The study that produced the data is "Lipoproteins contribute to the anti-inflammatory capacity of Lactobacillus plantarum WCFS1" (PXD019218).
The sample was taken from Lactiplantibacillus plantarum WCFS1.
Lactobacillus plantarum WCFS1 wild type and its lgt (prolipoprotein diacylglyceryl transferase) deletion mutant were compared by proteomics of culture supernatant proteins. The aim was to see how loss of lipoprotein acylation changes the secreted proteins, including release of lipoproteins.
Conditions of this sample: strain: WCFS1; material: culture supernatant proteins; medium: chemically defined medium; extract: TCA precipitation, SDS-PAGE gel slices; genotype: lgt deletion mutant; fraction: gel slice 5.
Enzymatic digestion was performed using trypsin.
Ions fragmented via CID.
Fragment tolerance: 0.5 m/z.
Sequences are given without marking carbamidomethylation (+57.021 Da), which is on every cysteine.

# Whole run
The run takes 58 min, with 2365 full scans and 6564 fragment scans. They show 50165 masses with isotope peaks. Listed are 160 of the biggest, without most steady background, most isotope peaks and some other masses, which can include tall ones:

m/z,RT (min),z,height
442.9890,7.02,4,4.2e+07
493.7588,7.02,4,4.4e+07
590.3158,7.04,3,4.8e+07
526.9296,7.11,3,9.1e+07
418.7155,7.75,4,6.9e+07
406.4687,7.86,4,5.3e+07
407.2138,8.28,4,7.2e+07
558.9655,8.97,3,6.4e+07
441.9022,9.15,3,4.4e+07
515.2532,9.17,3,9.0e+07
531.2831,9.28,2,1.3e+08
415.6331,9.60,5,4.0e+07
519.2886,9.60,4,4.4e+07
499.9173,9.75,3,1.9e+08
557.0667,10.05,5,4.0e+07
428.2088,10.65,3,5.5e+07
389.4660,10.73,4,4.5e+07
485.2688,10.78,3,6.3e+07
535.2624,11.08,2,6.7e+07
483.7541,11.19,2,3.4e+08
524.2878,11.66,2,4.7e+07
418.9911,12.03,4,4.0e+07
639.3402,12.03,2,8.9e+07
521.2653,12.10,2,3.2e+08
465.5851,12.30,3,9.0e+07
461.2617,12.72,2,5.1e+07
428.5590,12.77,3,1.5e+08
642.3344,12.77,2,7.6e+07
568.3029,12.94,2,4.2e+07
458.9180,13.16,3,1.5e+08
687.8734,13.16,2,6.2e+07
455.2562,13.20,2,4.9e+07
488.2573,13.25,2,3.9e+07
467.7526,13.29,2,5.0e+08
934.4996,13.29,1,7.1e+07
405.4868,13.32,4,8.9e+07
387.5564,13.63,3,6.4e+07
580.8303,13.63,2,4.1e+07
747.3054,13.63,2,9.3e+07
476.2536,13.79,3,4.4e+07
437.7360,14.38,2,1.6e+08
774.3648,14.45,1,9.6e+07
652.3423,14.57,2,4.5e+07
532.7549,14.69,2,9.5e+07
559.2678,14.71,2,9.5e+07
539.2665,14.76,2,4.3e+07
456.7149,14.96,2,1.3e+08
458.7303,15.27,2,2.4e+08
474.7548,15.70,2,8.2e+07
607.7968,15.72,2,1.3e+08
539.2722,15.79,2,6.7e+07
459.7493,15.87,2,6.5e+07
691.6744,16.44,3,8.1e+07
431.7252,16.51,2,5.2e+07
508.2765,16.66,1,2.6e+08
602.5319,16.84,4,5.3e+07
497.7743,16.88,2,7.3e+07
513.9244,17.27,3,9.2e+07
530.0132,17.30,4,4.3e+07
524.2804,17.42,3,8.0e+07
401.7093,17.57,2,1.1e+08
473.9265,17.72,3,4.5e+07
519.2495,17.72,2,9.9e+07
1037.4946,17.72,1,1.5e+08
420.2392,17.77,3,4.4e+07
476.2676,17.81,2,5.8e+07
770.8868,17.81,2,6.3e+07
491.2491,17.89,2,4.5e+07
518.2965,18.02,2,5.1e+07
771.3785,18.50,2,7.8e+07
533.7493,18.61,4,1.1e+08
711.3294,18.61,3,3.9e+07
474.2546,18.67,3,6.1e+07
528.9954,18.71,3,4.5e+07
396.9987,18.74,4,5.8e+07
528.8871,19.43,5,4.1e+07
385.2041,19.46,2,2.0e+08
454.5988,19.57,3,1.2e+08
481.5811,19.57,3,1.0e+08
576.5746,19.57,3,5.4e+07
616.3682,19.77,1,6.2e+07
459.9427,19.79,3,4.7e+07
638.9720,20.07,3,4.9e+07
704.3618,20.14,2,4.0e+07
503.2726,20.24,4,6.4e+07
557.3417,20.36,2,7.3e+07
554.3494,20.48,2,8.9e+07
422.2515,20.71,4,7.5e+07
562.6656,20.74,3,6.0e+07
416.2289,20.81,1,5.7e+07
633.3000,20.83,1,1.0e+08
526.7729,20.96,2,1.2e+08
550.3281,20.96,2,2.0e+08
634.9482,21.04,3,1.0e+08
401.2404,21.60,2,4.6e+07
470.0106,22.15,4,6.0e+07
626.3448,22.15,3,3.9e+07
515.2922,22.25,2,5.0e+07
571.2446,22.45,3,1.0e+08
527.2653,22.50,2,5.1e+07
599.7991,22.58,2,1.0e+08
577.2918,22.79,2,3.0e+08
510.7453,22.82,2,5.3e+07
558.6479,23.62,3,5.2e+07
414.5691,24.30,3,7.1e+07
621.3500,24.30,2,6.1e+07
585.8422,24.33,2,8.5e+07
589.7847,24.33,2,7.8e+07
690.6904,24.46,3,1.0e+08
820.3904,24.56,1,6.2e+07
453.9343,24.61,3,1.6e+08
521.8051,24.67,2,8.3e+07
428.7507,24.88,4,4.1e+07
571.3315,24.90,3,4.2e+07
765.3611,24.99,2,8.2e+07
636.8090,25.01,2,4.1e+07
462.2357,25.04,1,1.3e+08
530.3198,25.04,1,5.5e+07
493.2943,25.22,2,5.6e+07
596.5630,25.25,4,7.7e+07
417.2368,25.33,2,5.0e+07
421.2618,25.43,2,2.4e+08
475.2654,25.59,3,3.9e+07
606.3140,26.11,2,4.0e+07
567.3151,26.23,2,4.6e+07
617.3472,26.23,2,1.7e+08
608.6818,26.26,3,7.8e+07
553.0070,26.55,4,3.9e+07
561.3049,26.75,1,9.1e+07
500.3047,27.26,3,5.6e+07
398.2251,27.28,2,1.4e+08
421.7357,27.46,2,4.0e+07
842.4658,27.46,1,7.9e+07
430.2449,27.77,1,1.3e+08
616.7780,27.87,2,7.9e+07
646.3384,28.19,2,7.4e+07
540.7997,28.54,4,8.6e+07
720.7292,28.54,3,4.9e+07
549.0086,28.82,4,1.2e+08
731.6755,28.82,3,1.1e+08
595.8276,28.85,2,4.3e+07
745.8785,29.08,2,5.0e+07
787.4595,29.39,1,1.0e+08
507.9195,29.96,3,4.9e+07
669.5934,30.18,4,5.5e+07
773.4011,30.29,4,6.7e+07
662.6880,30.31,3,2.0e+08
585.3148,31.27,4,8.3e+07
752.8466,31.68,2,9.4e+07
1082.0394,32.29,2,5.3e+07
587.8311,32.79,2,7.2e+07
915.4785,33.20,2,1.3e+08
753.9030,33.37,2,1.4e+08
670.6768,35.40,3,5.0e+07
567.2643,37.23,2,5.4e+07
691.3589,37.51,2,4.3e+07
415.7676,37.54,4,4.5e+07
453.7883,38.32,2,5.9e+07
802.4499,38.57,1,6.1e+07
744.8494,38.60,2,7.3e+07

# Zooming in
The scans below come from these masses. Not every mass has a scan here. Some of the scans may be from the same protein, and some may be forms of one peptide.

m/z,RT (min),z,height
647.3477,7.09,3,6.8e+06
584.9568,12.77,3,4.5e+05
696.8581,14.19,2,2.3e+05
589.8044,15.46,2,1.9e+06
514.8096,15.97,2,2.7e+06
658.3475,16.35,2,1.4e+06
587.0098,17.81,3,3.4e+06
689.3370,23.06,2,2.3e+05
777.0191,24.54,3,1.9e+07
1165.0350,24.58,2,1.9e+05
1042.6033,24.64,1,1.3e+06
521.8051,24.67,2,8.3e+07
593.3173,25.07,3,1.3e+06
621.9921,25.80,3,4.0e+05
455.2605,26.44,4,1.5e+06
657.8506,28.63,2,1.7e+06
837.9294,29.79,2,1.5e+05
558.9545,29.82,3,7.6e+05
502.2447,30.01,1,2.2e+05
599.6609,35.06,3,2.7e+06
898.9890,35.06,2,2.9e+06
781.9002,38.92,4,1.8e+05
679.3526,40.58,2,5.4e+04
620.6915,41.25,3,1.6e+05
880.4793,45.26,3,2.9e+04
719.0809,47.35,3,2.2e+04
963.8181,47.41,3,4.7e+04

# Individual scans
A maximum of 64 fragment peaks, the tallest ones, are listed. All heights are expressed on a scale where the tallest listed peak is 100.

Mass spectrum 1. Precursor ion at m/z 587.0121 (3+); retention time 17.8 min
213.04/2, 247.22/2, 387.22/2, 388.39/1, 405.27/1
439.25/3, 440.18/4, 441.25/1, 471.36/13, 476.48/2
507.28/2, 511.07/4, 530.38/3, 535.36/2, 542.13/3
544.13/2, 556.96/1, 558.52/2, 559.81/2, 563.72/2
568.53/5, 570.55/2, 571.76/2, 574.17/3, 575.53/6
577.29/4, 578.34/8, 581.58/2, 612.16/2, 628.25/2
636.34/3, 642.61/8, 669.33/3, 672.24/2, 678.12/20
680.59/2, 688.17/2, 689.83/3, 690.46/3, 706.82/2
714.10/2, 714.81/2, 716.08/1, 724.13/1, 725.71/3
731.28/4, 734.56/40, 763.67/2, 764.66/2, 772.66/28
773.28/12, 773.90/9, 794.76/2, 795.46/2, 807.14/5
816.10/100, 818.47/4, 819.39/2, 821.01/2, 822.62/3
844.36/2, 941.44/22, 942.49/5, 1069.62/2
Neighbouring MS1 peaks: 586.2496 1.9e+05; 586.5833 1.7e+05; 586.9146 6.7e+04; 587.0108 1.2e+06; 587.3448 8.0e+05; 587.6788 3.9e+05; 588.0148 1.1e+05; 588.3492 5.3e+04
Identified fragments:
y8 2+: 471.36
y9 2+: 535.36
b5: 577.29
y12 2+: 678.12
b6: 690.46
y6: 731.28
y13 2+: 734.56
y14 2+: 816.10
b7: 818.47
b7 iso1: 819.39
y8: 941.44
y8 iso1: 942.49
Proposed peptide: KYIATLKPIQQEQAK 99%
Protein: ABC transporter, substrate binding protein (lp_3018, F9USE5)

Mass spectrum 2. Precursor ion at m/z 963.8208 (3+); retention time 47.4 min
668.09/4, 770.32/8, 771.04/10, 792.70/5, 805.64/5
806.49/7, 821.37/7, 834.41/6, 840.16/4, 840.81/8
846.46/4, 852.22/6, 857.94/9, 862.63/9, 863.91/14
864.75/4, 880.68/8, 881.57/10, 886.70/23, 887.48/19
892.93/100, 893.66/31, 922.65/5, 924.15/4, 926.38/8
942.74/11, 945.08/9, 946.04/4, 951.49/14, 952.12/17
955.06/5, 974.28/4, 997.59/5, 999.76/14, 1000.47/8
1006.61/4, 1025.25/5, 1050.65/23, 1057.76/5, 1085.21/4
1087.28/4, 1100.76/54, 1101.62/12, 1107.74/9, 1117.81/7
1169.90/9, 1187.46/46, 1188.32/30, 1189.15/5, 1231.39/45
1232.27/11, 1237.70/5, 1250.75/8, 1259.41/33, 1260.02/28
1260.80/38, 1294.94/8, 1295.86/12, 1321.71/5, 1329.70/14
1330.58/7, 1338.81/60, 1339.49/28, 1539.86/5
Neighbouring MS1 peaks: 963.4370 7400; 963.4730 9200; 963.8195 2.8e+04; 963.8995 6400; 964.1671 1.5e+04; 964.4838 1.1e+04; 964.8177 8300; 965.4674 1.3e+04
Identified fragments: nothing assigned
Proposed peptide: no confident match

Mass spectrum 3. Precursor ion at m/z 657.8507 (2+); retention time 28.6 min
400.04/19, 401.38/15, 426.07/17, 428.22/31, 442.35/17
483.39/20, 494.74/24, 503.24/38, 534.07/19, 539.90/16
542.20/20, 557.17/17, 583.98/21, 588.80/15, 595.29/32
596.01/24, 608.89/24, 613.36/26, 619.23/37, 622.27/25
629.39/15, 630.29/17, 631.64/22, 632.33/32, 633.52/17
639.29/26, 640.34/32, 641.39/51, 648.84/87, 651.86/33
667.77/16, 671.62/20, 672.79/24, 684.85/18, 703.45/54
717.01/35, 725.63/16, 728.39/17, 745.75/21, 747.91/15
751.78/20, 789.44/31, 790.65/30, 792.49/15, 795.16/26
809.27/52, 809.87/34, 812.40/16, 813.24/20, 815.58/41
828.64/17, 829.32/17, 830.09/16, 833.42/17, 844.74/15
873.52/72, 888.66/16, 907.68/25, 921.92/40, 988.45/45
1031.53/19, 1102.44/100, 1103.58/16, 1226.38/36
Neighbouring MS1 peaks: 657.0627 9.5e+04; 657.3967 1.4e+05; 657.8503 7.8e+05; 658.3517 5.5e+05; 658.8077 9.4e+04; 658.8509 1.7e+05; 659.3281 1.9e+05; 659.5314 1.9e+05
Identified fragments:
b4: 442.35
y9 2+: 494.74
y4: 503.24
y5: 632.33
y5 iso1: 633.52
p-H2O 2+: 648.84
y6: 703.45
b8: 812.40
y8: 873.52
y9: 988.45
y10: 1102.44
y10 iso1: 1103.58
Proposed peptide: VLNDGLAELENK 99%
Protein: L-lactate dehydrogenase 1 (ldh1, P56512)

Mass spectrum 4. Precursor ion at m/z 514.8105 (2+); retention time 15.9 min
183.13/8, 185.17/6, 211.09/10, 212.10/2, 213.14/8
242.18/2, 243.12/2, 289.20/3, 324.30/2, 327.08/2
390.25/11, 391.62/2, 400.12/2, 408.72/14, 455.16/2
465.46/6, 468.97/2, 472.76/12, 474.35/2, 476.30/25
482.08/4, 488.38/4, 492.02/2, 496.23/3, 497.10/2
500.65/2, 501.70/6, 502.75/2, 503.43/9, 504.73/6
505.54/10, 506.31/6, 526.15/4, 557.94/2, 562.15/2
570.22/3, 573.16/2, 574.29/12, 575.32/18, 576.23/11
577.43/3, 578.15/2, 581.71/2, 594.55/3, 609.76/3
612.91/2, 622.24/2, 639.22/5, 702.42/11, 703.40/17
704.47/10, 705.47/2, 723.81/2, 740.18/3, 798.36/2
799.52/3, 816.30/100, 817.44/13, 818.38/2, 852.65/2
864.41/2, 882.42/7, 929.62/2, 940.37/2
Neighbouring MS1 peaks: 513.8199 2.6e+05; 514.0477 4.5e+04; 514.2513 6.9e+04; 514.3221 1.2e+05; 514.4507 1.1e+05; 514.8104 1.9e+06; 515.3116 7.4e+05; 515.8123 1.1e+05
Identified fragments:
a2: 185.17
b2: 213.14
y3: 289.20
b3: 327.08
y4: 390.25
y8 2+: 408.72
b4: 455.16
y5: 503.43
p-H2O 2+: 505.54
b5: 526.15
y6: 574.29
b6-NH3: 622.24
b6: 639.22
y7: 702.42
y8: 816.30
y8 iso1: 817.44
b9-H2O: 864.41
b9: 882.42
y9: 929.62
Proposed peptide: VINQALTAAK 99%
Protein: Acyltransferase (lp_0925, F9UMC4)

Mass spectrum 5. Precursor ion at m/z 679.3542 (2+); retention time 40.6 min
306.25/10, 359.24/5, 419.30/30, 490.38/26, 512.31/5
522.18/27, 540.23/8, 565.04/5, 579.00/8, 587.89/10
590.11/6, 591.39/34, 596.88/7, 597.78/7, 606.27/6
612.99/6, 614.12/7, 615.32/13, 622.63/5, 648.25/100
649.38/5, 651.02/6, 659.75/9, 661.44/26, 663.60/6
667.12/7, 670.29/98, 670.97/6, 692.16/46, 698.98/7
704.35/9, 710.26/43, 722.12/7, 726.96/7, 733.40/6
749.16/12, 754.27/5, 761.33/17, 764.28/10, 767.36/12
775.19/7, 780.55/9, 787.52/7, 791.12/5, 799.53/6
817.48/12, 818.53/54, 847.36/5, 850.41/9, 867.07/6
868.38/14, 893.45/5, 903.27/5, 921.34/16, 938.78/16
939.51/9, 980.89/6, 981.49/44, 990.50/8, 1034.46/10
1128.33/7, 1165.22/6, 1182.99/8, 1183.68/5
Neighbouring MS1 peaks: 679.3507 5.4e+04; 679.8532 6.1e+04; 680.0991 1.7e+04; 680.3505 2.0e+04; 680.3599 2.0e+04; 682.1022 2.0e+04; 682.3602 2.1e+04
Identified fragments:
y2: 306.25
b4-H2O: 359.24
y3: 419.30
y4: 490.38
a5: 512.31
b5-H2O: 522.18
b5: 540.23
y5: 591.39
y11 2+: 615.32
y6: 648.25
y6 iso1: 649.38
y12 2+: 651.02
p-H2O 2+: 670.29
b7: 710.26
y7: 761.33
b8: 767.36
y8: 818.53
b9-H2O: 850.41
b9: 868.38
b10-H2O: 921.34
b10: 939.51
y9: 981.49
b11-H2O: 1034.46
b12: 1183.68
Proposed peptide: GATFYGIGTALMR 99%
Protein: L-lactate dehydrogenase 1 (ldh1, P56512)

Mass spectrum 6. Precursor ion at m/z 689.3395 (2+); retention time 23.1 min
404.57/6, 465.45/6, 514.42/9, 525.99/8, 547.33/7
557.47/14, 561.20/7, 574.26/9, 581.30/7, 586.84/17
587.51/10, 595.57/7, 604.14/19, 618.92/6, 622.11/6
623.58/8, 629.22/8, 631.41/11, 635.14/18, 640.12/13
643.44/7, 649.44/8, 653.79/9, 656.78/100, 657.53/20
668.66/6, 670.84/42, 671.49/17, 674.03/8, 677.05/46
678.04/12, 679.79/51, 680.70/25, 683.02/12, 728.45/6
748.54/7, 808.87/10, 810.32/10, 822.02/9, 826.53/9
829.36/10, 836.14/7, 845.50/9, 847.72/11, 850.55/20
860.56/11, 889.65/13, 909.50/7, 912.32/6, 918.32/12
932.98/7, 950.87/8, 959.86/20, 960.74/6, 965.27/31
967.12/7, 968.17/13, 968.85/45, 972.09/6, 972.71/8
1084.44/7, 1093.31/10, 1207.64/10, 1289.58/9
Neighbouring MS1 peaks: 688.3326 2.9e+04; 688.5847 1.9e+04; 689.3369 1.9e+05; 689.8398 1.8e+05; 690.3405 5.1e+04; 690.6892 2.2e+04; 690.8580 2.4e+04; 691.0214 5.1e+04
Identified fragments:
y9 2+: 547.33
y5: 574.26
y11 2+: 640.12
y7: 850.55
b8: 918.32
y8: 965.27
b10-H2O: 1084.44
y9: 1093.31
y10: 1207.64
Proposed peptide: VANQDFENAIEK 99%
Protein: ABC transporter, substrate binding protein (lp_3018, F9USE5)

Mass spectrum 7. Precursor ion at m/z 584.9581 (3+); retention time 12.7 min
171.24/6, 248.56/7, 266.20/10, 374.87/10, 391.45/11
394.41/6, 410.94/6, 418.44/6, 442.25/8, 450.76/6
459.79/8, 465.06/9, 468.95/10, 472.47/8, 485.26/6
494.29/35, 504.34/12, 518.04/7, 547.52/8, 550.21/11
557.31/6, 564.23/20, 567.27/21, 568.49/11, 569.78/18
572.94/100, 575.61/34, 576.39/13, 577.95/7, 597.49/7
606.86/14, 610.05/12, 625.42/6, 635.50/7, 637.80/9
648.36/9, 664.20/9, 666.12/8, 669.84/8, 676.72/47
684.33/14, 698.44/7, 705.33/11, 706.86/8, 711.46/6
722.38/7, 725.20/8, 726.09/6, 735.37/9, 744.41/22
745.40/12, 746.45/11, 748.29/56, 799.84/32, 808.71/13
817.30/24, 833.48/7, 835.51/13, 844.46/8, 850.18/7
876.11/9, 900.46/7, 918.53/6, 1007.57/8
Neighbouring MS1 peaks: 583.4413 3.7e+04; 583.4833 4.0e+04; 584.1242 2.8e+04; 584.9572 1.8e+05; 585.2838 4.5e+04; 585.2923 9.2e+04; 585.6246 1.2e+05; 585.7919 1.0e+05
Identified fragments:
b2: 266.20
y6 2+: 374.87
y7 2+: 418.44
b8-H2O 2+: 450.76
y8 2+: 468.95
b9-H2O 2+: 494.29
y9 2+: 504.34
y4: 550.21
y13-H2O 2+: 735.37
y13 2+: 744.41
y6: 748.29
y14 2+: 808.71
b7: 817.30
y7: 835.51
b8-H2O: 900.46
y9: 1007.57
Proposed peptide: HQYSTEATSPTQFKK 99%
Protein: Metallophosphoesterase, lipoprotein (lp_2098, F9UQ45)

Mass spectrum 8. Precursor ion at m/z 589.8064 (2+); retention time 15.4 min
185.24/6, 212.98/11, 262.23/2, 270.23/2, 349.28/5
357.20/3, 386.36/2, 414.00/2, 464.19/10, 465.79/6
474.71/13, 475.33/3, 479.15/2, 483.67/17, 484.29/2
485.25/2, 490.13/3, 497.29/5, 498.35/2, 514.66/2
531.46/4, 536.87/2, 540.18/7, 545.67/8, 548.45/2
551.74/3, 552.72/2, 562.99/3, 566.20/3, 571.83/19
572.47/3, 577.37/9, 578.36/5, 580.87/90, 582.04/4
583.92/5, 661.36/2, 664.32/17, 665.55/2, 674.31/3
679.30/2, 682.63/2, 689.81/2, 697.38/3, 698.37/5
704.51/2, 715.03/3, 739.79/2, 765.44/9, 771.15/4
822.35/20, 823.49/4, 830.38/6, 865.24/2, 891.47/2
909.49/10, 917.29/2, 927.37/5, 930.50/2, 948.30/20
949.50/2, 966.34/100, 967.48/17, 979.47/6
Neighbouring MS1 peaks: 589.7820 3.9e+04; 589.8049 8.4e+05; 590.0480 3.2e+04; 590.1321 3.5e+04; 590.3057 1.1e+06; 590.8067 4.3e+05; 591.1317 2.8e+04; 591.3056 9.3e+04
Identified fragments:
a2: 185.24
b2: 212.98
y2: 262.23
y3: 349.28
b4: 357.20
y4: 464.19
y10-H2O 2+: 474.71
y10 2+: 483.67
b6-H2O: 497.29
b6-H2O iso1: 498.35
y5: 577.37
y5 iso1: 578.36
p-H2O 2+: 580.87
y6: 664.32
b8-H2O: 697.38
y7: 765.44
y8: 822.35
y8 iso1: 823.49
b9: 830.38
y9: 909.49
y10-H2O: 948.30
y10: 966.34
y10 iso1: 967.48
Proposed peptide: VIGSGTSLDSSR 99%
Protein: L-lactate dehydrogenase 1 (ldh1, P56512)

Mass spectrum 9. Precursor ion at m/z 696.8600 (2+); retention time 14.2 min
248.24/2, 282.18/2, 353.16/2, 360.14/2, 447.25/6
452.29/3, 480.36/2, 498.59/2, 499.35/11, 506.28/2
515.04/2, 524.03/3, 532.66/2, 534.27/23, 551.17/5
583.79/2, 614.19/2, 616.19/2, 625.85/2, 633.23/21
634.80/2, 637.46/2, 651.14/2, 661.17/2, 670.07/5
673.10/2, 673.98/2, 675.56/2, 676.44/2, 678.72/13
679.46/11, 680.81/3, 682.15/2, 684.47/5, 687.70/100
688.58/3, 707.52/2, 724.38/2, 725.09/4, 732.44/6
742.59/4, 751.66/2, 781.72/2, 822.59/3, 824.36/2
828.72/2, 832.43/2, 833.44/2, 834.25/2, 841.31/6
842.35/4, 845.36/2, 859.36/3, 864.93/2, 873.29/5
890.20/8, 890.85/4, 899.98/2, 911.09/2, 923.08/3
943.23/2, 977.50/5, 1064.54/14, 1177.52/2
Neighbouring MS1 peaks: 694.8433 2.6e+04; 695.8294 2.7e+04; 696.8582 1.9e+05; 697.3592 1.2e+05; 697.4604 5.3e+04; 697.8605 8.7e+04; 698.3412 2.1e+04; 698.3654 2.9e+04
Identified fragments:
y3: 360.14
y4: 447.25
y5: 534.27
y6 or y13 2+: 633.23
p-H2O 2+: 687.70
y8: 833.44
b9: 859.36
y10: 977.50
y11: 1064.54
Proposed peptide: QSISSGTVVSSGQR 99%
Protein: Transpeptidase, penicillin binding protein 2B (pbp2B, F9UQC9)

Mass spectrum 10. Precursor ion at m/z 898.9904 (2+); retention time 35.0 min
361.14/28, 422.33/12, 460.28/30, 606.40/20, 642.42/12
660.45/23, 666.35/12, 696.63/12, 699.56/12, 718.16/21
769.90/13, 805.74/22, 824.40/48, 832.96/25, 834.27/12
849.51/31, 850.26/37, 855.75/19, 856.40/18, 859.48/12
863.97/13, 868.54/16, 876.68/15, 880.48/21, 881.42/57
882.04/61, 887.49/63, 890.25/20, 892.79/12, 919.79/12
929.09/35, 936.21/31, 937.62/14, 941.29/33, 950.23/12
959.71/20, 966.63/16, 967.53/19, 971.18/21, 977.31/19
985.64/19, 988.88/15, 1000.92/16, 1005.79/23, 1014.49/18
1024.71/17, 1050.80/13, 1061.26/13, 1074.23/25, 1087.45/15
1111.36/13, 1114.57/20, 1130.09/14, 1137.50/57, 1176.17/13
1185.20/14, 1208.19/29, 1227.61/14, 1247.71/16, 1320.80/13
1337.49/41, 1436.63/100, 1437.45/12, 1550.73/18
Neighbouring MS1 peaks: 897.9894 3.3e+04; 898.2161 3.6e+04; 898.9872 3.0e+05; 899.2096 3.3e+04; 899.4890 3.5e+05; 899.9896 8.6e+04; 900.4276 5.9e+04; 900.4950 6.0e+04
Identified fragments:
y3: 361.14
y4: 460.28
y6 or b12-H2O 2+: 660.45
b6-NH3: 666.35
b8-H2O: 850.26
b8: 868.54
y8: 929.09
b9: 1024.71
y10: 1114.57
b10: 1137.50
y11: 1227.61
b12: 1337.49
b13: 1436.63
b13 iso1: 1437.45
b14: 1550.73
Proposed peptide: QLTNLIANRIAEVNNN 98%
Protein: Acyltransferase (lp_0856, F9UM68)

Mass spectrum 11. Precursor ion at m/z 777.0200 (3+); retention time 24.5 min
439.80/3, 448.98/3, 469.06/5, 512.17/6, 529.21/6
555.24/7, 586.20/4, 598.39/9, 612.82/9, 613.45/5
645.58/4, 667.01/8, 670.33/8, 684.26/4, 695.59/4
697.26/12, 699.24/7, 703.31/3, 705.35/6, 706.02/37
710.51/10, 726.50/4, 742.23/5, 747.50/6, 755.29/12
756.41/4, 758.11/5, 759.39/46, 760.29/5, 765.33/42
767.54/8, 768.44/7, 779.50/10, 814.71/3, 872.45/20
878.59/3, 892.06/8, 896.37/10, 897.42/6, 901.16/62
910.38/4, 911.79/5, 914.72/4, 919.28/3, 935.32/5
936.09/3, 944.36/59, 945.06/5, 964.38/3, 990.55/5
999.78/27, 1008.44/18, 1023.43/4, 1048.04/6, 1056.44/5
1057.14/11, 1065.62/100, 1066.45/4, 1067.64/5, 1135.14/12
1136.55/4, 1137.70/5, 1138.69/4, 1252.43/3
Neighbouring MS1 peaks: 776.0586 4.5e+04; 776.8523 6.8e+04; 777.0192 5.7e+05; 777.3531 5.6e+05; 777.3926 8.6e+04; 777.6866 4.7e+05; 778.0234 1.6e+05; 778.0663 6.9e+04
Identified fragments:
b5-NH3: 512.17
b5: 529.21
y10 2+: 555.24
b6: 586.20
y11 2+: 612.82
y12 2+: 670.33
y13-NH3 2+ or y13-H2O 2+: 697.26
y13 2+: 706.02
b7-NH3: 755.29
b7-NH3 iso1: 756.41
y7: 759.39
y7 iso1: 760.29
y14 2+: 779.50
y15 2+: 872.45
y8: 896.37
y8 iso1: 897.42
y16 2+: 901.16
b8: 919.28
y17 2+: 944.36
b9: 990.55
y18-H2O 2+ or y18-NH3 2+: 999.78
y18 2+: 1008.44
y19 2+: 1065.62
Proposed peptide: AQNQSGWFADDNVHPNTTGNR 99%
Protein: Acyltransferase (lp_0856, F9UM68)

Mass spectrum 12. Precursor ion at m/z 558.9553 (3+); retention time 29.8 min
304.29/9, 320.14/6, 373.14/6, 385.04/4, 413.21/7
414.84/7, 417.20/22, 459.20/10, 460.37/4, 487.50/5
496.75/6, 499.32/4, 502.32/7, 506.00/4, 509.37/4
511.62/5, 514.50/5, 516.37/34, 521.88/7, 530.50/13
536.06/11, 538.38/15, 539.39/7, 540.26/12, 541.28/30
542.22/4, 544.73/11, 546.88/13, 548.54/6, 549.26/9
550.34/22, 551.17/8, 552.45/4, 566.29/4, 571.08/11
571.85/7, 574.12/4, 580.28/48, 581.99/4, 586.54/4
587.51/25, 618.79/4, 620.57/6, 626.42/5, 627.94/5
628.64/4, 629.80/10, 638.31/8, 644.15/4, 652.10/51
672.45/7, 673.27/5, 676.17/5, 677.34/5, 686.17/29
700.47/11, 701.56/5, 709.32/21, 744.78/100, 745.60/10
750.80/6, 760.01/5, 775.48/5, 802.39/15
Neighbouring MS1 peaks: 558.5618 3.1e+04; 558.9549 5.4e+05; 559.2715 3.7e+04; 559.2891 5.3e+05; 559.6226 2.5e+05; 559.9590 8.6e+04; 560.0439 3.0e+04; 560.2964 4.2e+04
Identified fragments:
y2: 304.29
b4: 373.14
y3: 417.20
y4: 516.37
b5-H2O: 541.28
b5-H2O iso1: 542.22
b10 2+: 544.73
b11 2+: 580.28
y5: 587.51
b12 2+: 629.80
y11 2+: 652.10
y6: 700.47
y6 iso1: 701.56
y12 2+: 709.32
y13 2+: 744.78
y14 2+: 802.39
Proposed peptide: ADADWNSSKLAVLER 99%
Protein: Acyltransferase (lp_0925, F9UMC4)

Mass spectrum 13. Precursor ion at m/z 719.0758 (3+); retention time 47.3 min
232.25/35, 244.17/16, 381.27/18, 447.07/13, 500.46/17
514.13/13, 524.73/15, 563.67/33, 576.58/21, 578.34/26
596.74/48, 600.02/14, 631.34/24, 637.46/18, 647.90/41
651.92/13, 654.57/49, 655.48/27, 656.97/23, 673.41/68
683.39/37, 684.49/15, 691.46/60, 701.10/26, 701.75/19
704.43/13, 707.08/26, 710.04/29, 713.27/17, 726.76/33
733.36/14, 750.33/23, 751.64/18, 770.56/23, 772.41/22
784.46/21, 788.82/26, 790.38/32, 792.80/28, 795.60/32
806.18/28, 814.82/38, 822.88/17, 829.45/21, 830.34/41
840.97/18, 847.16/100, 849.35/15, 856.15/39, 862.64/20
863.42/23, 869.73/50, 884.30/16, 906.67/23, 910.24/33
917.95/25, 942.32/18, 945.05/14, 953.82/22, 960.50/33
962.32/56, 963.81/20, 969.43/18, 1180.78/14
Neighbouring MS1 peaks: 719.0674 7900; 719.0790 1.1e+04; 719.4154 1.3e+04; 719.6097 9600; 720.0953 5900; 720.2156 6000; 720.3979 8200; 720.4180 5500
Identified fragments:
y2: 232.25
b13 2+: 683.39
y7: 691.46
p-H2O 3+: 713.27
b14 2+: 733.36
y15 2+: 750.33
y8-H2O: 772.41
y8: 790.38
y9-H2O: 829.45
b16 2+: 840.97
y9: 847.16
y17 2+: 863.42
b17 2+: 869.73
y10: 960.50
b19 2+: 962.32
b9: 969.43
Proposed peptide: IDTTKPLSILLLGVDTGADGR 99%
Protein: Transcriptional attenuator, cell envelope-related, LytR family (lp_0290, F9UTP5)

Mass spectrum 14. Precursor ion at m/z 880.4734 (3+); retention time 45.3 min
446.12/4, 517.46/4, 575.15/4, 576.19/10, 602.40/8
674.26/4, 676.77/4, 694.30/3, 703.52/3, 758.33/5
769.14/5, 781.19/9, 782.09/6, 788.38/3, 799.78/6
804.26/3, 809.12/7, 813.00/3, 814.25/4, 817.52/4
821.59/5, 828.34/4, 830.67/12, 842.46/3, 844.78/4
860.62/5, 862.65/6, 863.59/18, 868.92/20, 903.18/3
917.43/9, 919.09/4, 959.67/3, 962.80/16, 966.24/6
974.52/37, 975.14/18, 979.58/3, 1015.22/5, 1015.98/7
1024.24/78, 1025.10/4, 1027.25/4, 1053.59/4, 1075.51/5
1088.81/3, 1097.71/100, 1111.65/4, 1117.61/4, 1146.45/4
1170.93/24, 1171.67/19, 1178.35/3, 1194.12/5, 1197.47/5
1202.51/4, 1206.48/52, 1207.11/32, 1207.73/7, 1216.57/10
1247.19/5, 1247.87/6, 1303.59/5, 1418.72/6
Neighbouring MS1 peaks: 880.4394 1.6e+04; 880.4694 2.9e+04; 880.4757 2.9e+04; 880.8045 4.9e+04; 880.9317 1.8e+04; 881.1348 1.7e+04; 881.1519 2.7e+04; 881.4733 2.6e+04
Identified fragments:
b4: 446.12
y5: 517.46
b5-NH3: 576.19
y11 2+: 602.40
y13 2+: 703.52
y21 3+: 781.19
b7-H2O: 788.38
b15-H2O 2+: 830.67
y16 2+: 860.62
y8: 863.59
y17 2+: 917.43
y9: 962.80
y18 2+: 974.52
y19 2+: 1024.24
y10: 1075.51
y20 2+: 1097.71
b20 2+: 1111.65
b10-H2O: 1117.61
y21 2+: 1170.93
y22 2+: 1206.48
b11-H2O: 1216.57
Proposed peptide: QVAFFVNNSQVSDKLVTNMVSLAK 99%
Protein: ABC transporter, substrate binding protein (lp_3018, F9USE5)

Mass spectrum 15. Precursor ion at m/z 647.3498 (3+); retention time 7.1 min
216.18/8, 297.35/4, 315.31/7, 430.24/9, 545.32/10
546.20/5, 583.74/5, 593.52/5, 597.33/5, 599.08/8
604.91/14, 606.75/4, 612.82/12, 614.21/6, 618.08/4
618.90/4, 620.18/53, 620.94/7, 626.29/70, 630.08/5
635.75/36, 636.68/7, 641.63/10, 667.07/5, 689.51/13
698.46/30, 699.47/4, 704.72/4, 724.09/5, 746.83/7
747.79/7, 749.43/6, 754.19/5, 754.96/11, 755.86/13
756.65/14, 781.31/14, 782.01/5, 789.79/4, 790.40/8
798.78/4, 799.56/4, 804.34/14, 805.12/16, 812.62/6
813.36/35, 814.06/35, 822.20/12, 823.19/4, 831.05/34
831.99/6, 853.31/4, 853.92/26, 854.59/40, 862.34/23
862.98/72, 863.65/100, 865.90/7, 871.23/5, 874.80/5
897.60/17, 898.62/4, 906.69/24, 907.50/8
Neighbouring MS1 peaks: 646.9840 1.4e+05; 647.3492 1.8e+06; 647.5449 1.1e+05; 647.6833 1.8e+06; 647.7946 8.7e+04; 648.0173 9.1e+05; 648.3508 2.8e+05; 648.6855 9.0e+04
Identified fragments:
a6: 545.32
y17 3+: 604.91
b15 2+: 754.96
y6: 756.65
b16 2+: 804.34
y7: 813.36
b17 2+ or y17-H2O 2+: 897.60
y17 2+: 906.69
Proposed peptide: QASASKNPKTNGPINVWK 50% / none of these 50%
Protein: Extracellular protein, DUF2140 family (lp_1866, F9UPJ6), if the peptide is right

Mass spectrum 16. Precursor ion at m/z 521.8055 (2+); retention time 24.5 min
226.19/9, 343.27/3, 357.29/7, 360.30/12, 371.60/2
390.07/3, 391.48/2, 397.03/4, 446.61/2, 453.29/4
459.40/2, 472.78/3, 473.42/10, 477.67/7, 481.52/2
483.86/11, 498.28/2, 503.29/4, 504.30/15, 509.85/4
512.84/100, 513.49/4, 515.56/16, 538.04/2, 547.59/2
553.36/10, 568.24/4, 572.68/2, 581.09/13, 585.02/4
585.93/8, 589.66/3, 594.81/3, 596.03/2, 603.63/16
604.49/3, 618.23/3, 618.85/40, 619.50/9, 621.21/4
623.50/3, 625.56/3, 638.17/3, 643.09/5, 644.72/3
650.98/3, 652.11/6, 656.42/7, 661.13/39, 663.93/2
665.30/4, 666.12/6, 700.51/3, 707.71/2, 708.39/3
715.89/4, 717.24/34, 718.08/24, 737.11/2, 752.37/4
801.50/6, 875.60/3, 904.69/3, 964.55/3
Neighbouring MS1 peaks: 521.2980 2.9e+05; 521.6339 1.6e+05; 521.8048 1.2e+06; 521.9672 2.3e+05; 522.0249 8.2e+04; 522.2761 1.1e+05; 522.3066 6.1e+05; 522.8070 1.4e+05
Identified fragments:
y3: 360.30
y4: 473.42
p-H2O 2+: 512.84
b5-NH3: 553.36
y6: 700.51
y7: 801.50
Proposed peptide: QLTNLIANR 95%
Protein: Acyltransferase (lp_0856, F9UM68)

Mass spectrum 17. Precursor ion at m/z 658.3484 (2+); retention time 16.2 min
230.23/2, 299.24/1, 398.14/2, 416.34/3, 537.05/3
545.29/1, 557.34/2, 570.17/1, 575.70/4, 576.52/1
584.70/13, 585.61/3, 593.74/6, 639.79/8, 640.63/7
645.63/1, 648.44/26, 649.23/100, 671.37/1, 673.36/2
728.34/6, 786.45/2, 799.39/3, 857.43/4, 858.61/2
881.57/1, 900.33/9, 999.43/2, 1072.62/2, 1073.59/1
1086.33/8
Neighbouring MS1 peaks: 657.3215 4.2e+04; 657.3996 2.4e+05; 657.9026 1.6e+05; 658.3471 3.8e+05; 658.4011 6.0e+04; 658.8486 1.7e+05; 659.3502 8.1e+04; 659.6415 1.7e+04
Identified fragments:
b4: 416.34
y5: 557.34
p-H2O 2+: 649.23
y7: 728.34
y8: 799.39
y9: 900.33
y11: 1086.33
Proposed peptide: TQSVTAGNPIEAK 99%
Protein: Transpeptidase, penicillin binding protein 2B (pbp2B, F9UQC9)

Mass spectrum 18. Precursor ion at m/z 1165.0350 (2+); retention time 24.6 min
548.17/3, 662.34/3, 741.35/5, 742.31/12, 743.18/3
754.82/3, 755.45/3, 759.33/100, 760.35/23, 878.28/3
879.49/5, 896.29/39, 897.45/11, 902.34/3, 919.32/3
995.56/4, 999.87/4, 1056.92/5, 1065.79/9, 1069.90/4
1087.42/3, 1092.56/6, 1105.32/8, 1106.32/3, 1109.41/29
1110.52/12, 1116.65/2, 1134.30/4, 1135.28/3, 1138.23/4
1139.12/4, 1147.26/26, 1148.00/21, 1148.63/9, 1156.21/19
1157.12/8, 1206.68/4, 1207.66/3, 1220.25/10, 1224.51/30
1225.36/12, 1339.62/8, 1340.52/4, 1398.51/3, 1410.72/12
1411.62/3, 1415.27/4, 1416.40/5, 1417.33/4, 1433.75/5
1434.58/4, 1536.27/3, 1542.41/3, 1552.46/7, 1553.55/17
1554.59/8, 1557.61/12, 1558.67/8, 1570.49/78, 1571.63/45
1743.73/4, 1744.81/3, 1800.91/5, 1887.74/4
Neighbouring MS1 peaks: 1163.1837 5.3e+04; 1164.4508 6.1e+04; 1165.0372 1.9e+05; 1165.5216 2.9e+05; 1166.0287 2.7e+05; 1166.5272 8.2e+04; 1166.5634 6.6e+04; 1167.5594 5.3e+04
The same neutral mass as scan 11, at another charge and at about the same time. Recurring here: that scan's b8, y7, y8 and y19 2+.
Identified fragments:
y5: 548.17
y6: 662.34
y7-H2O: 741.35
y7-NH3: 742.31
y7-NH3 iso1: 743.18
y7: 759.33
y7 iso1: 760.35
y8-H2O: 878.28
y8: 896.29
y8 iso1: 897.45
b8-NH3: 902.34
b8: 919.32
y9: 995.56
y19 2+: 1065.79
b10-H2O: 1087.42
y10-NH3: 1092.56
b10: 1105.32
b10 iso1: 1106.32
y10: 1109.41
y10 iso1: 1110.52
p-H2O 2+: 1156.21
b11: 1220.25
y11: 1224.51
y11 iso1: 1225.36
y12: 1339.62
y12 iso1: 1340.52
y13: 1410.72
y13 iso1: 1411.62
b13-NH3: 1416.40
b13-NH3 iso1: 1417.33
b14-H2O: 1552.46
b14-NH3: 1553.55
b14-NH3 iso1: 1554.59
y14: 1557.61
y14 iso1: 1558.67
b14: 1570.49
b14 iso1: 1571.63
y15: 1743.73
y15 iso1: 1744.81
y17: 1887.74
Proposed peptide: AQNQSGWFADDNVHPNTTGNR 99%
Protein: Acyltransferase (lp_0856, F9UM68)

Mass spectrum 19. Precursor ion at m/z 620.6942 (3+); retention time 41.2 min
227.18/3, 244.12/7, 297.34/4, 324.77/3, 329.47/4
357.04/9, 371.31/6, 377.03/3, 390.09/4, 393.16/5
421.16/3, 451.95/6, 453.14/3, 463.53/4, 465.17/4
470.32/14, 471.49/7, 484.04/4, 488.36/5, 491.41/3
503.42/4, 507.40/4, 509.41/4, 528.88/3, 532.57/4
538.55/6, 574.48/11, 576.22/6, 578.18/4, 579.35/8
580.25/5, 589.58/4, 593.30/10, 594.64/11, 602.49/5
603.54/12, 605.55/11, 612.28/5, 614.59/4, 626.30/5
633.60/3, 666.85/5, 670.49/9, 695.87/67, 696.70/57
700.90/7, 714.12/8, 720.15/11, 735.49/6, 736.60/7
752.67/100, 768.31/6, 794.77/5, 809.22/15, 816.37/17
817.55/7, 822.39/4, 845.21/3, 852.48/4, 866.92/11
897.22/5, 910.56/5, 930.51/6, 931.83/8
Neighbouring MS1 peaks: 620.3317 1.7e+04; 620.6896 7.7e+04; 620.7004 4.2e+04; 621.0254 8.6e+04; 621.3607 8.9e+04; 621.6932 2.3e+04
Relative to scan 4, this peptide measures about 831.45 Da heavier. Recurring here: that scan's y5, y6 and y8.
Identified fragments:
b3: 244.12
b4: 357.04
b5: 470.32
y5: 503.42
y6: 574.48
b13-H2O 2+: 670.49
y13 2+: 695.87
y14 2+: 752.67
y15 2+: 809.22
y8: 816.37
y8 iso1: 817.55
y16 2+: 866.92
Proposed peptide: AGDILYAKVINQALTAAK 99%
Protein: Acyltransferase (lp_0925, F9UMC4)

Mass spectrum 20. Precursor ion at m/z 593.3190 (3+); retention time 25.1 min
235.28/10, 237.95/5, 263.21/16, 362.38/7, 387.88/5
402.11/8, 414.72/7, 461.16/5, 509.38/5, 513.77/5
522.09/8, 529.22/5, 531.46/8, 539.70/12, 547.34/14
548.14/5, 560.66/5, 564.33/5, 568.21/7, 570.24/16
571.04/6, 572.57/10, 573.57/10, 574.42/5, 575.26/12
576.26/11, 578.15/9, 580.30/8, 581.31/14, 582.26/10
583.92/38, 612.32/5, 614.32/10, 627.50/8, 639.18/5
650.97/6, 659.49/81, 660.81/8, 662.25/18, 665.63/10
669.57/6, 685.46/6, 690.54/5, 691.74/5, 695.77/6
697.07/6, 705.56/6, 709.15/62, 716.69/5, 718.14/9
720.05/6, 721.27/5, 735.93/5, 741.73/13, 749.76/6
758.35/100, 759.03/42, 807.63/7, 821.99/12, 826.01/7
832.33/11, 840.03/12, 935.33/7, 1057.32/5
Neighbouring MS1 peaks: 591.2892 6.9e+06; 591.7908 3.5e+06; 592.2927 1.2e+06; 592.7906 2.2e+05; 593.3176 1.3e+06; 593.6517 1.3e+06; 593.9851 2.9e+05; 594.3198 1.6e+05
Identified fragments:
a2: 235.28
b2: 263.21
b3: 362.38
b4: 461.16
y5: 570.24
y12 2+: 659.49
b12 2+: 662.25
y13 2+: 709.15
y14 2+: 758.35
y15 2+: 840.03
Proposed peptide: VYVVPGNHDLNNPIAR 99%
Protein: Metallophosphoesterase, lipoprotein (lp_2098, F9UQ45)

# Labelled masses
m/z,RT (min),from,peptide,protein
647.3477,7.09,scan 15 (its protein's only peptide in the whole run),QASASKNPKTNGPINVWK (only a guess),"Extracellular protein, DUF2140 family (F9UPJ6), if the peptide is right (rests on one peptide)"
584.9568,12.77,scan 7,HQYSTEATSPTQFKK,"Metallophosphoesterase, lipoprotein (F9UQ45)"
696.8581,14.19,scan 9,QSISSGTVVSSGQR,pbp2B
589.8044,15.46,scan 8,VIGSGTSLDSSR,ldh1
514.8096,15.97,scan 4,VINQALTAAK,Acyltransferase (F9UMC4)
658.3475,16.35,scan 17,TQSVTAGNPIEAK,pbp2B
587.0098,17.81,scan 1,KYIATLKPIQQEQAK,"ABC transporter, substrate binding protein (F9USE5)"
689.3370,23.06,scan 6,VANQDFENAIEK,"ABC transporter, substrate binding protein (F9USE5)"
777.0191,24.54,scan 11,AQNQSGWFADDNVHPNTTGNR,Acyltransferase (F9UM68)
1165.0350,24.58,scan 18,AQNQSGWFADDNVHPNTTGNR,Acyltransferase (F9UM68)
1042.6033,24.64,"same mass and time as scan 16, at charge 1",QLTNLIANR,Acyltransferase (F9UM68)
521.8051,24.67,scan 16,QLTNLIANR,Acyltransferase (F9UM68)
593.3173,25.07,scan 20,VYVVPGNHDLNNPIAR,"Metallophosphoesterase, lipoprotein (F9UQ45)"
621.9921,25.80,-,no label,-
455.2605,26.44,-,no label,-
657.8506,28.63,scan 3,VLNDGLAELENK,ldh1
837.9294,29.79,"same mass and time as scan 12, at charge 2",ADADWNSSKLAVLER,Acyltransferase (F9UMC4)
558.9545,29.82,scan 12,ADADWNSSKLAVLER,Acyltransferase (F9UMC4)
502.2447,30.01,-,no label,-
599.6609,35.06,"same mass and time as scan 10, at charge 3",QLTNLIANRIAEVNNN,Acyltransferase (F9UM68)
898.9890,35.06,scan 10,QLTNLIANRIAEVNNN,Acyltransferase (F9UM68)
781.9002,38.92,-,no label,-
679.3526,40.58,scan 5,GATFYGIGTALMR,ldh1
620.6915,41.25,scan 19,AGDILYAKVINQALTAAK,Acyltransferase (F9UMC4)
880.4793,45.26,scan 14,QVAFFVNNSQVSDKLVTNMVSLAK,"ABC transporter, substrate binding protein (F9USE5)"
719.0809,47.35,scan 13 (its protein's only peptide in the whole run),IDTTKPLSILLLGVDTGADGR,"Transcriptional attenuator, cell envelope-related, LytR family (F9UTP5) (rests on one peptide)"
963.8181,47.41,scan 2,no label,-

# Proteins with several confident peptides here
- Scans 1, 6 and 14: 3 peptides of ABC transporter, substrate binding protein (lp_3018, F9USE5). These scans cover residues 162-176, 207-218 and 238-261 of its 297 residues.
- Scans 3, 5 and 8: 3 peptides of L-lactate dehydrogenase 1 (ldh1, P56512). These scans cover residues 144-155, 230-242 and 309-320 of its 320 residues.
- Scans 4, 12 and 19: 3 peptides of Acyltransferase (lp_0925, F9UMC4). These scans cover residues 539-553 and 591-608 of its 615 residues.
- Scans 7 and 20: 2 peptides of Metallophosphoesterase, lipoprotein (lp_2098, F9UQ45). These scans cover residues 127-142 and 148-162 of its 440 residues.
- Scans 9 and 17: 2 peptides of Transpeptidase, penicillin binding protein 2B (pbp2B, F9UQC9). These scans cover residues 637-650 and 693-705 of its 713 residues.
- Scans 10, 11, 16 and 18: 3 peptides of Acyltransferase (lp_0856, F9UM68). These scans cover residues 624-660 of its 660 residues.